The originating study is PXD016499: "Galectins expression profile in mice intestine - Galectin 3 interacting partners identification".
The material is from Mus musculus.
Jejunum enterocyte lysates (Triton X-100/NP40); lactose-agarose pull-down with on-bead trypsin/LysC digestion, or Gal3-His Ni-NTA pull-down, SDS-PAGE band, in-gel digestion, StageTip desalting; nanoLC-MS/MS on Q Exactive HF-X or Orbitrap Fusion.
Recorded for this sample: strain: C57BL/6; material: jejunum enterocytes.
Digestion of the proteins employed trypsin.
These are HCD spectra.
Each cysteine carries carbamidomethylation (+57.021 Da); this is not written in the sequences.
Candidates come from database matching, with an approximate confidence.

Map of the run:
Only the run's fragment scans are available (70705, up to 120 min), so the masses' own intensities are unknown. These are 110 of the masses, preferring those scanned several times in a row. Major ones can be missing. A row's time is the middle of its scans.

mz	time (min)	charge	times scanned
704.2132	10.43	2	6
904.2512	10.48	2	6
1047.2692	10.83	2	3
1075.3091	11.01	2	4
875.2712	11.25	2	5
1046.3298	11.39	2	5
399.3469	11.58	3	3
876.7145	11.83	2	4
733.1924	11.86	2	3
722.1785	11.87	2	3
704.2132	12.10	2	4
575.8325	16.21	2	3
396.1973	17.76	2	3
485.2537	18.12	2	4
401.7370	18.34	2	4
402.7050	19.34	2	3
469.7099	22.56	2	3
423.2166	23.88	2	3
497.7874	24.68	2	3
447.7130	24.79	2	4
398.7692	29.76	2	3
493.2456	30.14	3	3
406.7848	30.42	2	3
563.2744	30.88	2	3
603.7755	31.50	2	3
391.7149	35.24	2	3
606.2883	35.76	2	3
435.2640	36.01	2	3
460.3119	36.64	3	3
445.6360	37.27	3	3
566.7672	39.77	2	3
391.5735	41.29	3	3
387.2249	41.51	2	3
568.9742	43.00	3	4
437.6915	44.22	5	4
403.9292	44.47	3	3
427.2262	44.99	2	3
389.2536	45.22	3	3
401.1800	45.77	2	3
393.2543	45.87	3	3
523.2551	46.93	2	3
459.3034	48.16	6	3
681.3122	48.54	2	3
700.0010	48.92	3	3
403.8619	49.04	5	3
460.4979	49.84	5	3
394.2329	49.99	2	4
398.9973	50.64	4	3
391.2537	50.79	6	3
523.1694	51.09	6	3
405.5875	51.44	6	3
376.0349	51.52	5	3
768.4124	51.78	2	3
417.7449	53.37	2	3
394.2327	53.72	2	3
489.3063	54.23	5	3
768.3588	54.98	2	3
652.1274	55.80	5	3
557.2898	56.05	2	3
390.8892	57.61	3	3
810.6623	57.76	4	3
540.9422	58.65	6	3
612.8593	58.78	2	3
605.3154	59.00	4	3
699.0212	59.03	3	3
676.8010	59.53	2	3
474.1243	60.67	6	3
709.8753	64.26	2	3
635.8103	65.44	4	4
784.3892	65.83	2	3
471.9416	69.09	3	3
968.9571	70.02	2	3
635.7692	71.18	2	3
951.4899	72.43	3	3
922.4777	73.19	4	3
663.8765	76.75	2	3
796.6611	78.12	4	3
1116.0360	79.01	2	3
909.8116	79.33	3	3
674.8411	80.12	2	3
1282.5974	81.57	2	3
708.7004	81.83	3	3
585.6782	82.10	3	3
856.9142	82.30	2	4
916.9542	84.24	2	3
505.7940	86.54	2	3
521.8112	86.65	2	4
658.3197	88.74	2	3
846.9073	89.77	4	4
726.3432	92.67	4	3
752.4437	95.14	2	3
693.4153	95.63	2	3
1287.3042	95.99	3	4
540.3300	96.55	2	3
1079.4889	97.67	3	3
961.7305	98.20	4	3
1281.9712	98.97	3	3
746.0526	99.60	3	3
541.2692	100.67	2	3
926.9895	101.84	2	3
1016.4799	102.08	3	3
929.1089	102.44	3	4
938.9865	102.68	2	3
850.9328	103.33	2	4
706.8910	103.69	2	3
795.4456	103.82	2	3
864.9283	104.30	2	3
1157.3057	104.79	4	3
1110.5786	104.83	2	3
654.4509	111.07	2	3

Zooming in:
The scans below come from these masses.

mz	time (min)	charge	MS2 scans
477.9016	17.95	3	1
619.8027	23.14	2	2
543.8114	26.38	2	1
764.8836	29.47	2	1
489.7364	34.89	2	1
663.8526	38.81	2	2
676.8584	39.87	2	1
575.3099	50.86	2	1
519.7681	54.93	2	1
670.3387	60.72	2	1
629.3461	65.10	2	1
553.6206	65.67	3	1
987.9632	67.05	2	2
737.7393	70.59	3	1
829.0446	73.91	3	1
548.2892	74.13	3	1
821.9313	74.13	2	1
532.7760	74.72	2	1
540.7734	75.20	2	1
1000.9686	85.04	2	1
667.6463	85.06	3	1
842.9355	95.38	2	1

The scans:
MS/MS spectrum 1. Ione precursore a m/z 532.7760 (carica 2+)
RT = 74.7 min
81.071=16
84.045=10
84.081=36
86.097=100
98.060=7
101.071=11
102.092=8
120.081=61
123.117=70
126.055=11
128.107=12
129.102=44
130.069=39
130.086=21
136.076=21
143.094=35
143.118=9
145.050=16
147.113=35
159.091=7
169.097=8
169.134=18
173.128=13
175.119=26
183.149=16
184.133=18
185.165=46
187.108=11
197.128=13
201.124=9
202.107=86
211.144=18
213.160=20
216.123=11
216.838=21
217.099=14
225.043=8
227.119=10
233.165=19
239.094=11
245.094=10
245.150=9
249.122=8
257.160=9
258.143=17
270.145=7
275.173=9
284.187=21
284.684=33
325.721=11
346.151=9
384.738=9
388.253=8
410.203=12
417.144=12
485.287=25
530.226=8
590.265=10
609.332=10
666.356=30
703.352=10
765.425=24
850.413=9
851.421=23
Explained peaks:
147.113 y1 +K
275.173 y2 +Q
388.253 y3 +L
245.094 b2 +[+26.0157]-MS
417.144 b4 +DG
530.226 b5 +L
129.102 y1-H2O
130.086 y1-NH3
257.160 y2-H2O
258.143 y2-NH3
130.069 a1
217.099 a2
84.045 immonium Q-NH3
84.081 immonium K-NH3
86.097 immonium L/I
101.071 immonium Q
120.081 immonium F
Candidate sequences: {"[+26.0157]-MSDGLFLQK": 0.75, "something unlisted": 0.25}

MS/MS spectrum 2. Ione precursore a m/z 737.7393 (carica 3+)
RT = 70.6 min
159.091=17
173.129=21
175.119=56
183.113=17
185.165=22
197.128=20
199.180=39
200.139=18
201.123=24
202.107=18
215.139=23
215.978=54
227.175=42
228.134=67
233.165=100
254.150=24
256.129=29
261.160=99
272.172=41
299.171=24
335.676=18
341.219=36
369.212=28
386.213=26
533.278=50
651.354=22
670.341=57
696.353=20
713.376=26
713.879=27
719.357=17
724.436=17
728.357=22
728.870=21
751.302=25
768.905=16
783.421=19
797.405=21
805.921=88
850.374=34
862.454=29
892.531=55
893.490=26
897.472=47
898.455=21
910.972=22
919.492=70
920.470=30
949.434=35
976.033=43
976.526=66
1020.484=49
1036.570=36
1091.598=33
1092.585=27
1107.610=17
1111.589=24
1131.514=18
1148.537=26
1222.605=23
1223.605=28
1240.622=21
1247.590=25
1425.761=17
Explained peaks:
175.119 y1 +R
272.172 y2 +P
386.213 y3 +N
533.278 y4 +F
670.341 y5 +H
335.676 y5²⁺
783.421 y6 +L
897.472 y7 +N
1111.589 y9 +TL
1240.622 y10 +E
1425.761 y12 +GK
713.376 y12²⁺
805.921 y14²⁺ +GQ
862.454 y15²⁺ +L
919.492 y16²⁺ +N
976.033 y17²⁺ +I
261.160 b2 +FL
1223.605 y10-NH3
768.905 y13-NH3²⁺
797.405 y14-NH3²⁺
910.972 y16-NH3²⁺
233.165 a2
197.128 internal TL-H2O
199.180 internal LI-CO
200.139 internal IN-CO
215.139 internal TL
227.175 internal LI
228.134 internal IN
299.171 internal LGQ
341.219 internal LIN
713.879 y12²⁺ M+1
Candidate sequences: {"FLINLGQGKETLNLHFNPR": 0.99}

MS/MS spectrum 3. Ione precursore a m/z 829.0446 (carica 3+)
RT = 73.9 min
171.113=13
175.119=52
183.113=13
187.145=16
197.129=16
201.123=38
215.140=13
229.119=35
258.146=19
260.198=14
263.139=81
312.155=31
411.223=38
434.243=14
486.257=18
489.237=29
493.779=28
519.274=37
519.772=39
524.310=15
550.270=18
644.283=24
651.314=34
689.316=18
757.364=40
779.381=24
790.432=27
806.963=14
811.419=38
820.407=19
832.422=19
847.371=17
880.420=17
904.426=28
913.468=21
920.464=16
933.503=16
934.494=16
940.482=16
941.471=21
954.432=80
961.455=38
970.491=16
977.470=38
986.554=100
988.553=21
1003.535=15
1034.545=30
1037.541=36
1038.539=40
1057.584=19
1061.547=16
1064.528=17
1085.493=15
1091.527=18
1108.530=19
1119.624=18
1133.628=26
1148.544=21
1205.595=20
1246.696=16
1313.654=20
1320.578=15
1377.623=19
Explained peaks:
175.119 y1 +R
550.270 y4 +M[+15.9949]LD
651.314 y5 +T
779.381 y6 +Q
880.420 y7 +T
977.470 y8 +P
489.237 y8²⁺
1091.527 y10 +GG
1148.544 y11 +G
1320.578 y13 +DG
1377.623 y14 +G
689.316 y14²⁺
644.283 b6
757.364 b7 +L
904.426 b8 +F
961.455 b9 +G
1108.530 b10 +F
970.491 y9-CH4SO
Candidate sequences: {"TNHSGFLFGFGDGGGGPTQTM[+15.9949]LDR": 0.99}

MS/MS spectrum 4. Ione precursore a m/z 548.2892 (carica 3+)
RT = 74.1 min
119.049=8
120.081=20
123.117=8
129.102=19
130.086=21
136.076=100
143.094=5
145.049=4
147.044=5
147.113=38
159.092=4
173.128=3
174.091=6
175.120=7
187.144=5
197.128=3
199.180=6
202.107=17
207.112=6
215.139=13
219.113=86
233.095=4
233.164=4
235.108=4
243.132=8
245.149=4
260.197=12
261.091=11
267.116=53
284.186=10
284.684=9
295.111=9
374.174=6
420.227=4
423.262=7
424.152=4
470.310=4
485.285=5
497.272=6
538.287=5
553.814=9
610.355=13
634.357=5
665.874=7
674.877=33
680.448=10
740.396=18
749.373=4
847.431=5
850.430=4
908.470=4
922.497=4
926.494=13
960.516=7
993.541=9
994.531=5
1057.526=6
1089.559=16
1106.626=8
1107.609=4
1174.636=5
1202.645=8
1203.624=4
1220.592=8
Explained peaks:
147.113 y1 +K
260.197 y2 +I
423.262 y3 +Y
538.287 y4 +D
922.497 y7 +LRD
993.541 y8 +A
497.272 y8²⁺
1106.626 y9 +L
553.814 y9²⁺
610.355 y10²⁺ +L
674.877 y11²⁺ +E
740.396 y12²⁺ +M
295.111 b2 +YM
424.152 b3 +E
1220.592 b10
129.102 y1-H2O
130.086 y1-NH3
665.874 y11-H2O²⁺
267.116 a2
215.139 internal EL-CO
233.095 internal ME-CO
243.132 internal EL
261.091 internal ME
374.174 internal MEL
136.076 immonium Y
Candidate sequences: {"YMELLALRDDYIK": 0.99}
Probably co-isolated: VTRLPLLTDTLCLK [z=3] - y3 420.227, b4 470.310, y5 634.357, b6 680.448, y7 850.430

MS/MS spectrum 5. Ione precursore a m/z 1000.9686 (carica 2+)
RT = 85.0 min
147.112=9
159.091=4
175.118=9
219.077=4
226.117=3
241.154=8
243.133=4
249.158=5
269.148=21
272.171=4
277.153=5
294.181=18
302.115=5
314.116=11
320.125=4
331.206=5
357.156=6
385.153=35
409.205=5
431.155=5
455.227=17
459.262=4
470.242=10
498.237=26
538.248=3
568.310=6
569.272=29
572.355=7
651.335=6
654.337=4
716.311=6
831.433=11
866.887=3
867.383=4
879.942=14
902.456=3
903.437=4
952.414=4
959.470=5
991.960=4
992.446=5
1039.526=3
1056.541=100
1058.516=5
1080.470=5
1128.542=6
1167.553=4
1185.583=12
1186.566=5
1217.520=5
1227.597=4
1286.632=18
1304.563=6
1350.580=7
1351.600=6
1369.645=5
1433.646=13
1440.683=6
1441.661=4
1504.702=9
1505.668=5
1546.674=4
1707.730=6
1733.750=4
Explained peaks:
147.112 y1 +K
294.181 y2 +F
409.205 y3 +D
538.248 y4 +E
651.335 y5 +I
952.414 y8 +DAD
1080.470 y9 +Q
1217.520 y10 +H
1304.563 y11 +S
1433.646 y12 +E
1546.674 y13 +L
866.887 y14²⁺ +W
269.148 b2 +[+26.0157]-IE
455.227 b3 +W
568.310 b4 +L
1350.580 b11
1707.730 b14 +IED
277.153 y2-NH3
903.437 b7-H2O
241.154 a2
991.960 precursor-H2O²⁺
992.446 precursor-NH3²⁺
159.091 immonium W
867.383 y14²⁺ M+1
Candidate sequences: {"[+26.0157]-IEWLESHQDADIEDFK": 0.90}

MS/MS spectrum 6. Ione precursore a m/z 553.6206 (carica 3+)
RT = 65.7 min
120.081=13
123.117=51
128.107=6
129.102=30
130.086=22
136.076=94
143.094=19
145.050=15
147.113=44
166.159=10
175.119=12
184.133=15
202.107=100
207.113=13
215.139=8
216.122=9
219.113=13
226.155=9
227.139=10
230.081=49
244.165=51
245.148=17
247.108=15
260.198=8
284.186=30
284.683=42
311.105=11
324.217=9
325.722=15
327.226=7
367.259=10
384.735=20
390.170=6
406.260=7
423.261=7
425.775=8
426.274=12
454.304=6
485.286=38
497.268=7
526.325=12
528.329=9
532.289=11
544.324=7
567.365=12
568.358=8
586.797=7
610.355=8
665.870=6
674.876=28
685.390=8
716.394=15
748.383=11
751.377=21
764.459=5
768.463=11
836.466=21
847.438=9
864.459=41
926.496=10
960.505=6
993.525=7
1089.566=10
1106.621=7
Relative to scan 4, the neutral mass is about 15.99 Da heavier. The peaks in common include scan 4's y1, y2, y3, y8, y8²⁺, y9, y10²⁺ and y11²⁺. Moved by the same mass, divided by the ion's charge: that scan's b2 to 311.105, y12²⁺ to 748.383.
Explained peaks:
147.113 y1 +K
260.198 y2 +I
423.261 y3 +Y
993.525 y8
497.268 y8²⁺
1106.621 y9 +L
610.355 y10²⁺ +L
674.876 y11²⁺ +E
748.383 y12²⁺ +M[+15.9949]
311.105 b2 +YM[+15.9949]
129.102 y1-H2O
130.086 y1-NH3
665.870 y11-H2O²⁺
716.394 y12-CH4SO²⁺
247.108 b2-CH4SO
532.289 precursor-CH4SO³⁺
390.170 internal M[+15.9949]EL
136.076 immonium Y
Candidate sequences: {"YM[+15.9949]ELLALRDDYIK": 0.99}

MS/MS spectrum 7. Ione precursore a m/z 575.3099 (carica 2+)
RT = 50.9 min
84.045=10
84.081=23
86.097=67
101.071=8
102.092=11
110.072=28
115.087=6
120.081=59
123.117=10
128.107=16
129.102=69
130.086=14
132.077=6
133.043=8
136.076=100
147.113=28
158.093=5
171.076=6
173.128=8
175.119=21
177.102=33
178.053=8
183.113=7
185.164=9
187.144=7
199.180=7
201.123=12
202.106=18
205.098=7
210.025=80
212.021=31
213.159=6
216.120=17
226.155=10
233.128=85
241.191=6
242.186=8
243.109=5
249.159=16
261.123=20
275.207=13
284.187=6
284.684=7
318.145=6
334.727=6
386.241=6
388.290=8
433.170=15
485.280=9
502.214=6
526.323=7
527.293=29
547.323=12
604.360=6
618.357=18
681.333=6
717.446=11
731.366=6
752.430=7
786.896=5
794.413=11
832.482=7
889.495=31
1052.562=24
Explained peaks:
147.113 y1 +K
275.207 y2 +K
388.290 y3 +L
604.360 y5 +SE
717.446 y6 +I
832.482 y7 +D
889.495 y8 +G
1052.562 y9 +Y
261.123 b2 +PY
318.145 b3 +G
433.170 b4 +D
129.102 y1-H2O
130.086 y1-NH3
243.109 b2-H2O
233.128 a2
84.045 immonium E-H2O
84.081 immonium K-NH3
86.097 immonium L/I
136.076 immonium Y
Candidate sequences: {"PYGDISELKK": 0.99}

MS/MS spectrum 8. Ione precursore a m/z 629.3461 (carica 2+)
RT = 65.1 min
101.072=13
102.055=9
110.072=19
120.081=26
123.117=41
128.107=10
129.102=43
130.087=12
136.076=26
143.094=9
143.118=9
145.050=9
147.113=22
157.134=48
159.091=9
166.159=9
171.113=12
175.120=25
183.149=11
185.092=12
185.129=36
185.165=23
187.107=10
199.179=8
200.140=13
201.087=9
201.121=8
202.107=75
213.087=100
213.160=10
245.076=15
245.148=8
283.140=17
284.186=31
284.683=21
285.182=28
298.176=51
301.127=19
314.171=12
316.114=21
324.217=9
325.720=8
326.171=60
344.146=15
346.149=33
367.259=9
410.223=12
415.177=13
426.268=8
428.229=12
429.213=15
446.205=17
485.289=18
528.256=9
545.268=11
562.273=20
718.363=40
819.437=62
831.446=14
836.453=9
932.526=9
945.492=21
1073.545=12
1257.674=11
Explained peaks:
175.120 y1 +R
562.273 y4 +SHY
718.363 y6 +GV
831.446 y7 +L
945.492 y8 +N
1073.545 y9 +Q
185.129 b2 +AL
157.134 a2
1257.674 precursor
101.072 immonium Q
110.072 immonium H
136.076 immonium Y
Candidate sequences: {"ALQNLGVSHYR": 0.90}

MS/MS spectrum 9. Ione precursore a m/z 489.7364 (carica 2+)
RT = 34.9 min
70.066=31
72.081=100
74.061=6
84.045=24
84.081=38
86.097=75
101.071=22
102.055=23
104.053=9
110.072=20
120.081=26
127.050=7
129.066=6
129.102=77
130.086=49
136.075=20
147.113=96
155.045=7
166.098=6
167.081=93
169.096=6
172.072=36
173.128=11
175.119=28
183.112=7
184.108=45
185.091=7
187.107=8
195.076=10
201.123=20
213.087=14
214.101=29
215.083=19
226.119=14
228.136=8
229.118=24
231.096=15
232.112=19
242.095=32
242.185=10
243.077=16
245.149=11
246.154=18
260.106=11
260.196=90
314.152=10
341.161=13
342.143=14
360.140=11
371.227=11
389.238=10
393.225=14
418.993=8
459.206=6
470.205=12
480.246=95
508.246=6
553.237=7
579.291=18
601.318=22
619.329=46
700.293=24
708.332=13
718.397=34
Explained peaks:
175.119 y1 +R
393.225 y3 +AF
579.291 y5 +AD
708.332 y6 +E
172.072 b2 +GN
155.045 b2-NH3
72.081 immonium V
84.045 immonium E-H2O
102.055 immonium E
120.081 immonium F
Candidate sequences: {"GNVEADAFR": 0.99}

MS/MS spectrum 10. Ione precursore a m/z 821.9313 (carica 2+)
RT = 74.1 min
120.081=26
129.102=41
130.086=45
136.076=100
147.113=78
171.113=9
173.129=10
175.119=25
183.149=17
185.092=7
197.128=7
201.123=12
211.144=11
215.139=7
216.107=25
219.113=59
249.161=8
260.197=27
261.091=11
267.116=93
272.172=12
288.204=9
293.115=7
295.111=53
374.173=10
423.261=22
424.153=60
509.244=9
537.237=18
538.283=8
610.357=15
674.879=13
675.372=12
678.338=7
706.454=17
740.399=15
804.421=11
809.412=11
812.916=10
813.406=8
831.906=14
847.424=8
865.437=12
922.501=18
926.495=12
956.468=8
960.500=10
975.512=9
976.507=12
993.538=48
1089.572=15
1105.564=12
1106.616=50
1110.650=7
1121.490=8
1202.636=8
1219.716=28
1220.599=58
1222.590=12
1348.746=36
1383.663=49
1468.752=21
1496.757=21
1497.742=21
The same neutral mass as scan 4, in a different charge state and at about the same time. The peaks in common include that scan's y3, y4, y7, y8, y9, y10²⁺, y11²⁺ and y12²⁺.
Explained peaks:
147.113 y1 +K
260.197 y2 +I
423.261 y3 +Y
538.283 y4 +D
809.412 y6 +RD
922.501 y7 +L
993.538 y8 +A
1106.616 y9 +L
1219.716 y10 +L
610.357 y10²⁺
1348.746 y11 +E
674.879 y11²⁺
740.399 y12²⁺ +M
295.111 b2 +YM
424.153 b3 +E
537.237 b4 +L
1105.564 b9
1220.599 b10 +D
1383.663 b11 +Y
1496.757 b12 +I
129.102 y1-H2O
130.086 y1-NH3
976.507 y8-NH3
267.116 a2
509.244 a4
1468.752 a12
812.916 precursor-H2O²⁺
261.091 internal ME
374.173 internal MEL
136.076 immonium Y
Candidate sequences: {"YMELLALRDDYIK": 0.99}

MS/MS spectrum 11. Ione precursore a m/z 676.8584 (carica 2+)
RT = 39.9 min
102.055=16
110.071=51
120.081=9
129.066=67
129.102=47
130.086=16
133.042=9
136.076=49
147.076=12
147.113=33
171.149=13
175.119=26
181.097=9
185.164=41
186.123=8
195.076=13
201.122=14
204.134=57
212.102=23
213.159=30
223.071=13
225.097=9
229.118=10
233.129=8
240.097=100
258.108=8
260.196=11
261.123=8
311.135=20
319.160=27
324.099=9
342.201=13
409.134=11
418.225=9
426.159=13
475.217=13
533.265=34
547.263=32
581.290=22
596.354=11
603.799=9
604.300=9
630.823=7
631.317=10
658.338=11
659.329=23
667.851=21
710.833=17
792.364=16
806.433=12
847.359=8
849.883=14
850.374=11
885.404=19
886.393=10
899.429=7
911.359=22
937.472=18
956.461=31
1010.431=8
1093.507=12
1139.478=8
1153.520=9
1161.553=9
Explained peaks: none
Candidate sequences: unidentified

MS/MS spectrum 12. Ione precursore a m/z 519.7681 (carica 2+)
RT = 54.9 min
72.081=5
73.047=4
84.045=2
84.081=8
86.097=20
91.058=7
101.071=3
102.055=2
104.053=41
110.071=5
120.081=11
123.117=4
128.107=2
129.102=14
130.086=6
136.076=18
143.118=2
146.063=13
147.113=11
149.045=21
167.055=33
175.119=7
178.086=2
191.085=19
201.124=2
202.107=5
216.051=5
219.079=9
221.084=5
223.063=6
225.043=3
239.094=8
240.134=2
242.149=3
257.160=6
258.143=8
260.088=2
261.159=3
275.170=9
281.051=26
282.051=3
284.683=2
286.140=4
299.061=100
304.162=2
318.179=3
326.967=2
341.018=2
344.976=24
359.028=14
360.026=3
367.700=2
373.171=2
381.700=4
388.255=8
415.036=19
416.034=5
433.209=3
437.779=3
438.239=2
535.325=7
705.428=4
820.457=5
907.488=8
Explained peaks:
147.113 y1 +K
275.170 y2 +Q
388.255 y3 +L
535.325 y4 +F
705.428 y6 +GL
820.457 y7 +D
907.488 y8 +S
219.079 b2 +MS
129.102 y1-H2O
130.086 y1-NH3
257.160 y2-H2O
258.143 y2-NH3
191.085 a2
260.088 internal SDG
286.140 internal DGL
318.179 internal GLF
373.171 internal SDGL
433.209 internal DGLF
84.045 immonium Q-NH3
84.081 immonium K-NH3
86.097 immonium L/I
101.071 immonium Q
104.053 immonium M
120.081 immonium F
Candidate sequences: {"MSDGLFLQK": 0.99}

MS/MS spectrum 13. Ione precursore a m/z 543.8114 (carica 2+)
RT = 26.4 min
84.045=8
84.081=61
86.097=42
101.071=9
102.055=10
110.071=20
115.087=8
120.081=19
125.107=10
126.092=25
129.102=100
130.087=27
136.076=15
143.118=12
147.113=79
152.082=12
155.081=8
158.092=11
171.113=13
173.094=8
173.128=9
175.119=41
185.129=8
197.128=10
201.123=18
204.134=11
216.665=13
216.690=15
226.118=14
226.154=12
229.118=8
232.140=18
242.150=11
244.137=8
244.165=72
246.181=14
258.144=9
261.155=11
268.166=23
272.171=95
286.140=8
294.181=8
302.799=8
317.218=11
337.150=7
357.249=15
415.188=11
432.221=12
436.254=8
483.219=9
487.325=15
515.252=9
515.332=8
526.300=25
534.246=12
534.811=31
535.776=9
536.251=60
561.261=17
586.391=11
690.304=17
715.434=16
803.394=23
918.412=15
Explained peaks:
147.113 y1 +K
246.181 y2 +V
317.218 y3 +A
487.325 y5 +GL
244.165 y5²⁺
586.391 y6 +V
715.434 y7 +E
129.102 y1-H2O
130.087 y1-NH3
483.219 b4-H2O
102.055 a1
242.150 internal GLA
286.140 internal EVG
84.045 immonium E-H2O
84.081 immonium K-NH3
86.097 immonium L/I
Candidate sequences: {"ENKEVGLAVK": 0.99}

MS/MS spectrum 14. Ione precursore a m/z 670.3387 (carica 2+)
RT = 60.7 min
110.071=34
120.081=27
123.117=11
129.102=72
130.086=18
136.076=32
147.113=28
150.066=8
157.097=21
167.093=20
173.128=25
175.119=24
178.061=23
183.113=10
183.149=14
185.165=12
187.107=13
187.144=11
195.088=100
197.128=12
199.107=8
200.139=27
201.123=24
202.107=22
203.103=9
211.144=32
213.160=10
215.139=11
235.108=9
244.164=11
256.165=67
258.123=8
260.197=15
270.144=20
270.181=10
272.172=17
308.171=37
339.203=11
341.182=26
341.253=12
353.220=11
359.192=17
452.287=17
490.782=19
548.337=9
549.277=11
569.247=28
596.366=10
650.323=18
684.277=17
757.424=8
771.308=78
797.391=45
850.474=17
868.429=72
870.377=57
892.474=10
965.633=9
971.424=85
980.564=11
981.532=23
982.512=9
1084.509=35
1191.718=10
Explained peaks:
175.119 y1 +R
569.247 y4 +SCF
684.277 y5 +D
771.308 y6 +S
870.377 y7 +V
971.424 y8 +T
1084.509 y9 +L
157.097 b2 +VG
256.165 b3 +V
452.287 b5-H2O
129.102 a2
270.181 internal GVL
120.081 immonium F
Candidate sequences: {"VGVLTVSDSCFR": 0.99}
Probably co-isolated: LSSAIAFTYNPR [z=2] - b2 201.123, y2 272.172, b4 359.192, y4 549.277, y5 650.323, y6 797.391, y7 868.429

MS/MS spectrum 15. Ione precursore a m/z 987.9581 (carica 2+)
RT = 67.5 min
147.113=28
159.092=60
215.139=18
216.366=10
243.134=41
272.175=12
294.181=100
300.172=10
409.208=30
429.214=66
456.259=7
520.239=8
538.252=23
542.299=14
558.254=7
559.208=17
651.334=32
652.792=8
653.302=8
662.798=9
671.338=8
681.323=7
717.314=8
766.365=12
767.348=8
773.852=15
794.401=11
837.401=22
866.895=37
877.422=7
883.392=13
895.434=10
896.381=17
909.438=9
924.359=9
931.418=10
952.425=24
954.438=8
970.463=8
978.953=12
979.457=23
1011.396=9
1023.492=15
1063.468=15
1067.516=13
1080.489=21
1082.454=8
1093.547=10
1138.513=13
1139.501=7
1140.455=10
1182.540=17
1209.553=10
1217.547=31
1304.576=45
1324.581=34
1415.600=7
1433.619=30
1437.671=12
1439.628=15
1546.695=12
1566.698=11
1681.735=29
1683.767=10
Compared with scan 5, this peptide measures about 26.02 Da lighter. Shared peaks include that scan's y5, y8, y9, y10, y11, y12, y13 and y14²⁺. Shifted by that mass: scan 5's b2 to 243.134, b3 to 429.214, b4 to 542.299, b11 to 1324.581, b14 to 1681.735.
Explained peaks:
147.113 y1 +K
294.181 y2 +F
409.208 y3 +D
538.252 y4 +E
651.334 y5 +I
766.365 y6 +D
837.401 y7 +A
952.425 y8 +D
1080.489 y9 +Q
1217.547 y10 +H
1304.576 y11 +S
652.792 y11²⁺
1433.619 y12 +E
717.314 y12²⁺
1546.695 y13 +L
773.852 y13²⁺
866.895 y14²⁺ +W
931.418 y15²⁺ +E
243.134 b2 +IE
429.214 b3 +W
542.299 b4 +L
671.338 b5 +E
895.434 b7 +SH
1023.492 b8 +Q
1138.513 b9 +D
1209.553 b10 +A
1324.581 b11 +D
662.798 b11²⁺
1437.671 b12 +I
1566.698 b13 +E
1681.735 b14 +D
520.239 y4-H2O
1063.468 y9-NH3
1415.600 y12-H2O
877.422 b7-H2O
215.139 a2
978.953 precursor-H2O²⁺
272.175 internal WL-CO
300.172 internal WL
558.254 internal EWLE
159.092 immonium W
979.457 precursor-H2O²⁺ M+1
Candidate sequences: {"IEWLESHQDADIEDFK": 0.99}

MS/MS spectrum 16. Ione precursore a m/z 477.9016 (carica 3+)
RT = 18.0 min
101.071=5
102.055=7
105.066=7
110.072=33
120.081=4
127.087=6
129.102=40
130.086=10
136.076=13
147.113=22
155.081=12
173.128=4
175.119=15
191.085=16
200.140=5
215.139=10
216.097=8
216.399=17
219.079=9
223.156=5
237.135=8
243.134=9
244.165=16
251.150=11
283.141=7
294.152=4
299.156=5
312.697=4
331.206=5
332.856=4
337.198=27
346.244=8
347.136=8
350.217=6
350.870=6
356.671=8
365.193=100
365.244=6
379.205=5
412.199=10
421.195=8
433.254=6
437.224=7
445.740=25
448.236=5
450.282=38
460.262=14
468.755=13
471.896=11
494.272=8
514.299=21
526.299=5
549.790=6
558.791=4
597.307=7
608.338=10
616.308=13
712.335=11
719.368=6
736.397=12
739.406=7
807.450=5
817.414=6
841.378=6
Explained peaks:
175.119 y1 +R
514.299 y4 +PLE
494.272 y8²⁺
558.791 y9²⁺ +E
616.308 y10²⁺ +D
312.697 y5-H2O²⁺
549.790 y9-H2O²⁺
102.055 a1
471.896 precursor-H2O³⁺
Candidate sequences: {"EADEGCKKPLER": 0.90}

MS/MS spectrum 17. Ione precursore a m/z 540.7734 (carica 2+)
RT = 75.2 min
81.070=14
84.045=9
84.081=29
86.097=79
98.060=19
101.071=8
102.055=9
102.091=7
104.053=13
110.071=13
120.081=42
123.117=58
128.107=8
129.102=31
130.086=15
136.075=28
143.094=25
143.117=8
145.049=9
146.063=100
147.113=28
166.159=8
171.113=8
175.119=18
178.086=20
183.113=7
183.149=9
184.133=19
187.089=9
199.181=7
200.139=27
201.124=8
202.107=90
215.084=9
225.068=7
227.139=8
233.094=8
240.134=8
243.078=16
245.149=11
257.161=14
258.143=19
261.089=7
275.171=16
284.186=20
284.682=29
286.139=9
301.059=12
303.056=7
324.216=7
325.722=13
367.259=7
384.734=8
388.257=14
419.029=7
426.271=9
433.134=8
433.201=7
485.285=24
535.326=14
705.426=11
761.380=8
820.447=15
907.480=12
Relative to scan 12, the neutral mass is about 42.01 Da heavier. Shared peaks include that scan's y1, y2, y3, y4, y6, y7 and y8. Shifted by that mass: that scan's b2 to 261.089.
Explained peaks:
147.113 y1 +K
275.171 y2 +Q
388.257 y3 +L
535.326 y4 +F
705.426 y6 +GL
820.447 y7 +D
907.480 y8 +S
261.089 b2 +[+42.0106]-MS
433.134 b4 +DG
129.102 y1-H2O
130.086 y1-NH3
257.161 y2-H2O
258.143 y2-NH3
243.078 b2-H2O
146.063 a1
233.094 a2
286.139 internal DGL
84.045 immonium Q-NH3
84.081 immonium K-NH3
86.097 immonium L/I
101.071 immonium Q
104.053 immonium M
120.081 immonium F
Candidate sequences: {"[+42.0106]-MSDGLFLQK": 0.85, "something unlisted": 0.15}

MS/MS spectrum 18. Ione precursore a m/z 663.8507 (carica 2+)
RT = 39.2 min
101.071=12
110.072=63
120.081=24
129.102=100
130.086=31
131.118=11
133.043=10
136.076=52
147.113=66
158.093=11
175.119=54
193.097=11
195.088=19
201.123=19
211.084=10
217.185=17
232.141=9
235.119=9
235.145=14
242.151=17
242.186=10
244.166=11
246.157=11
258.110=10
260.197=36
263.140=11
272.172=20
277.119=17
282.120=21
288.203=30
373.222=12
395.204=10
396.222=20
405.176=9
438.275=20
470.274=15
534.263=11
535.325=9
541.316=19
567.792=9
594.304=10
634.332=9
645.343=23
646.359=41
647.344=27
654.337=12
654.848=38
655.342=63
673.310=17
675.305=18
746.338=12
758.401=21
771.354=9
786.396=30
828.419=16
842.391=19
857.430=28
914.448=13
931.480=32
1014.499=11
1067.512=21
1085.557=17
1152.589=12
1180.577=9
Explained peaks:
147.113 y1 +K
260.197 y2 +L
470.274 y4 +GH[+15.9949]
541.316 y5 +A
673.310 b5
786.396 b6 +I
857.430 b7 +A
914.448 b8 +G
1067.512 b9 +H[+15.9949]
534.263 b9²⁺
1180.577 b10 +L
129.102 y1-H2O
130.086 y1-NH3
242.186 y2-H2O
396.222 y3-NH3
1152.589 y10-H2O
758.401 a6
654.848 precursor-H2O²⁺
655.342 precursor-NH3²⁺
242.151 internal IAG
282.120 internal AGH[+15.9949]
395.204 internal IAGH[+15.9949]
110.072 immonium H
133.043 immonium C(cam)
Candidate sequences: {"RLCENIAGH[+15.9949]LK": 0.90}

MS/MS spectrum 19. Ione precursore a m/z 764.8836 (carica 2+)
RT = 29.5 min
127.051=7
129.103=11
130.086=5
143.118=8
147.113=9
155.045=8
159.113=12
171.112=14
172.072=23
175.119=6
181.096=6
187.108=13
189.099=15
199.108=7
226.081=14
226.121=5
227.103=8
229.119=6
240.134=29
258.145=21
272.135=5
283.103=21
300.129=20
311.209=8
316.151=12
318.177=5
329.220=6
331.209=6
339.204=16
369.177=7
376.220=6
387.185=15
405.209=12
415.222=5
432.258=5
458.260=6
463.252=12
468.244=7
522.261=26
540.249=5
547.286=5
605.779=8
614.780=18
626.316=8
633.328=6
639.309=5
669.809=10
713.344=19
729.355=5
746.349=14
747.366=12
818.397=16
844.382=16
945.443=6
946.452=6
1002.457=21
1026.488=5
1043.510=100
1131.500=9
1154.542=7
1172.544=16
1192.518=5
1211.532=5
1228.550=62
Explained peaks:
147.113 y1 +K
318.177 y3 +GN
405.209 y4 +S
633.328 y6 +EV
818.397 y8 +GQ
946.452 y9 +Q
1043.510 y10 +P
522.261 y10²⁺
1172.544 y11 +E
171.112 b2 +VA
258.145 b3 +S
129.103 y1-H2O
130.086 y1-NH3
1026.488 y10-NH3
1154.542 y11-H2O
240.134 b3-H2O
339.204 b4-H2O
468.244 b5-H2O
143.118 a2
316.151 internal SVE
387.185 internal ASVE
639.309 internal PQGQEV
Candidate sequences: {"VASVEPQGQEVSGNK": 0.99}
Probably co-isolated: GNQPEGTMSYSTQK [z=2] - b2 172.072, b3 300.129, y3 376.220, y4 463.252, y5 626.316, y6 713.344, y7 844.382, y9 1002.457, y10 1131.500, y11 1228.550

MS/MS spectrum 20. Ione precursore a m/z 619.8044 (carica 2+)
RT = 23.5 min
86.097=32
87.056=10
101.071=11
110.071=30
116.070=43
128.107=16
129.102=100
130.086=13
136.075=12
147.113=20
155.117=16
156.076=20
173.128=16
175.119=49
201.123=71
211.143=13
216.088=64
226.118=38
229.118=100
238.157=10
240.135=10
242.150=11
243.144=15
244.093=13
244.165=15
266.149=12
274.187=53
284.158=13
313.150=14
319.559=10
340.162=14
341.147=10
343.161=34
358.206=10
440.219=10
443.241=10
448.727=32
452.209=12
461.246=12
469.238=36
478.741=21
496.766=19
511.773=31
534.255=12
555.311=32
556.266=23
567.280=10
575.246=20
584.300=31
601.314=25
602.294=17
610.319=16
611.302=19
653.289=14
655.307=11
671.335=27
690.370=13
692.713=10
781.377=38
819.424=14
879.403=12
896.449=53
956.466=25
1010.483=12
Explained peaks:
116.070 y1 +P
244.165 y2 +K
358.206 y3 +N
584.300 y5 +PE
671.335 y6 +S
896.449 y8 +PQ
448.727 y8²⁺
1010.483 y9 +N
229.118 b2 +VE
343.161 b3 +N
440.219 b4 +P
655.307 b6 +QS
469.238 y4-H2O
567.280 y5-NH3
781.377 y7-H2O
201.123 a2
611.302 precursor-NH3²⁺
313.150 internal PQS
340.162 internal NPQ
341.147 internal ENP
653.289 internal PQSPEN
87.056 immonium N
101.071 immonium Q
Candidate sequences: {"VENPQSPENKP": 0.99}

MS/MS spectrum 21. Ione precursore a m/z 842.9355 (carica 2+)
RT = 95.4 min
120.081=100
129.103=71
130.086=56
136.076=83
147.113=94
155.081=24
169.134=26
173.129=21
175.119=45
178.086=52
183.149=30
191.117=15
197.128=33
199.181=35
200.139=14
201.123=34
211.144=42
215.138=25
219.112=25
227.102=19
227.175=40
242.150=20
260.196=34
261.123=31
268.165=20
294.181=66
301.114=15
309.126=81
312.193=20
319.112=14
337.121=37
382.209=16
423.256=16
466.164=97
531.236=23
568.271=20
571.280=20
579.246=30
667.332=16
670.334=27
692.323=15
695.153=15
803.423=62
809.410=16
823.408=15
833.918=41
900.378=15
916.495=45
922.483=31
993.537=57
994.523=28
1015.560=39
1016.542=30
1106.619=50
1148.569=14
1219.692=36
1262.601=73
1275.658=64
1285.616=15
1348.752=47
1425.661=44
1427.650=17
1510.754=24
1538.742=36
Compared with scan 10, this peptide measures about 42.01 Da heavier. Recurring here: that scan's y2, y3, y6, y7, y8, y9, y10 and y11. Moved by the same mass: scan 10's b2 to 337.121, b3 to 466.164, b4 to 579.246, b10 to 1262.601, b11 to 1425.661.
Explained peaks:
147.113 y1 +K
260.196 y2 +I
423.256 y3 +Y
809.410 y6 +RDD
922.483 y7 +L
993.537 y8 +A
1106.619 y9 +L
1219.692 y10 +L
1348.752 y11 +E
337.121 b2 +[+42.0106]-YM
466.164 b3 +E
579.246 b4 +L
692.323 b5 +L
1262.601 b10
1425.661 b11 +Y
1538.742 b12 +I
129.103 y1-H2O
130.086 y1-NH3
319.112 b2-H2O
178.086 a1
309.126 a2
1510.754 a12
833.918 precursor-H2O²⁺
199.181 internal LL-CO
227.175 internal LL
136.076 immonium Y
Candidate sequences: {"[+42.0106]-YMELLALRDDYIK": 0.75, "something unlisted": 0.25}

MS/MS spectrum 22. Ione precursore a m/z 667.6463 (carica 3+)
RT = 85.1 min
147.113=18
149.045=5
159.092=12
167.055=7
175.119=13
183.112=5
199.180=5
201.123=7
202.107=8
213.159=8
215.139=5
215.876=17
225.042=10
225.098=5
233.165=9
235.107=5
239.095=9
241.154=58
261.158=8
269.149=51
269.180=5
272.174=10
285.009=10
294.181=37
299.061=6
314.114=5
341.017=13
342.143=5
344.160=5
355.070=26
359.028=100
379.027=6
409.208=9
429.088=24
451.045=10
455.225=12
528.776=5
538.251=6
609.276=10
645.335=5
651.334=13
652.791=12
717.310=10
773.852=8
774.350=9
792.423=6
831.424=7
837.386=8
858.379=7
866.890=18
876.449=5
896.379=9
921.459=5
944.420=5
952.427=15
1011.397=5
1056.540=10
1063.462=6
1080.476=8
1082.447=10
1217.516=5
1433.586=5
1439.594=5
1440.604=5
Same neutral mass as scan 5, in a different charge state and at about the same time. The peaks in common include scan 5's y1, y2, y3, y4, y5, y8, y9 and y14²⁺.
Explained peaks:
147.113 y1 +K
294.181 y2 +F
409.208 y3 +D
538.251 y4 +E
651.334 y5 +I
837.386 y7 +AD
952.427 y8 +D
1080.476 y9 +Q
609.276 y10²⁺ +H
652.791 y11²⁺ +S
717.310 y12²⁺ +E
773.852 y13²⁺ +L
866.890 y14²⁺ +W
269.149 b2 +[+26.0157]-IE
455.225 b3 +W
921.459 b7
1063.462 y9-NH3
858.379 y14-NH3²⁺
241.154 a2
225.098 internal SH
159.092 immonium W
774.350 y13²⁺ M+1
Candidate sequences: {"[+26.0157]-IEWLESHQDADIEDFK": 0.75, "something unlisted": 0.25}

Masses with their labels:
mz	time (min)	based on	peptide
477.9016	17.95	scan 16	EADEGCKKPLER
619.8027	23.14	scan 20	VENPQSPENKP
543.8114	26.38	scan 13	ENKEVGLAVK
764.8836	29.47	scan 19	VASVEPQGQEVSGNK
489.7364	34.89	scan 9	GNVEADAFR
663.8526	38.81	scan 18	RLCENIAGH[+15.9949]LK
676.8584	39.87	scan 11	unknown
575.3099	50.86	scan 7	PYGDISELKK
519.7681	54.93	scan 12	MSDGLFLQK
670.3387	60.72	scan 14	VGVLTVSDSCFR
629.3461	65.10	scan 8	ALQNLGVSHYR
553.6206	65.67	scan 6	YM[+15.9949]ELLALRDDYIK
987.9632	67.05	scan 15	IEWLESHQDADIEDFK
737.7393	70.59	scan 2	FLINLGQGKETLNLHFNPR
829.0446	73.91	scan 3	TNHSGFLFGFGDGGGGPTQTM[+15.9949]LDR
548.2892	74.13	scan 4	YMELLALRDDYIK
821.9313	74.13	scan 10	YMELLALRDDYIK
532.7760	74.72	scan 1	[+26.0157]-MSDGLFLQK (uncertain)
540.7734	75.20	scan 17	[+42.0106]-MSDGLFLQK
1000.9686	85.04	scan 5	[+26.0157]-IEWLESHQDADIEDFK
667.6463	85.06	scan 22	[+26.0157]-IEWLESHQDADIEDFK (uncertain)
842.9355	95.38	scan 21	[+42.0106]-YMELLALRDDYIK (uncertain)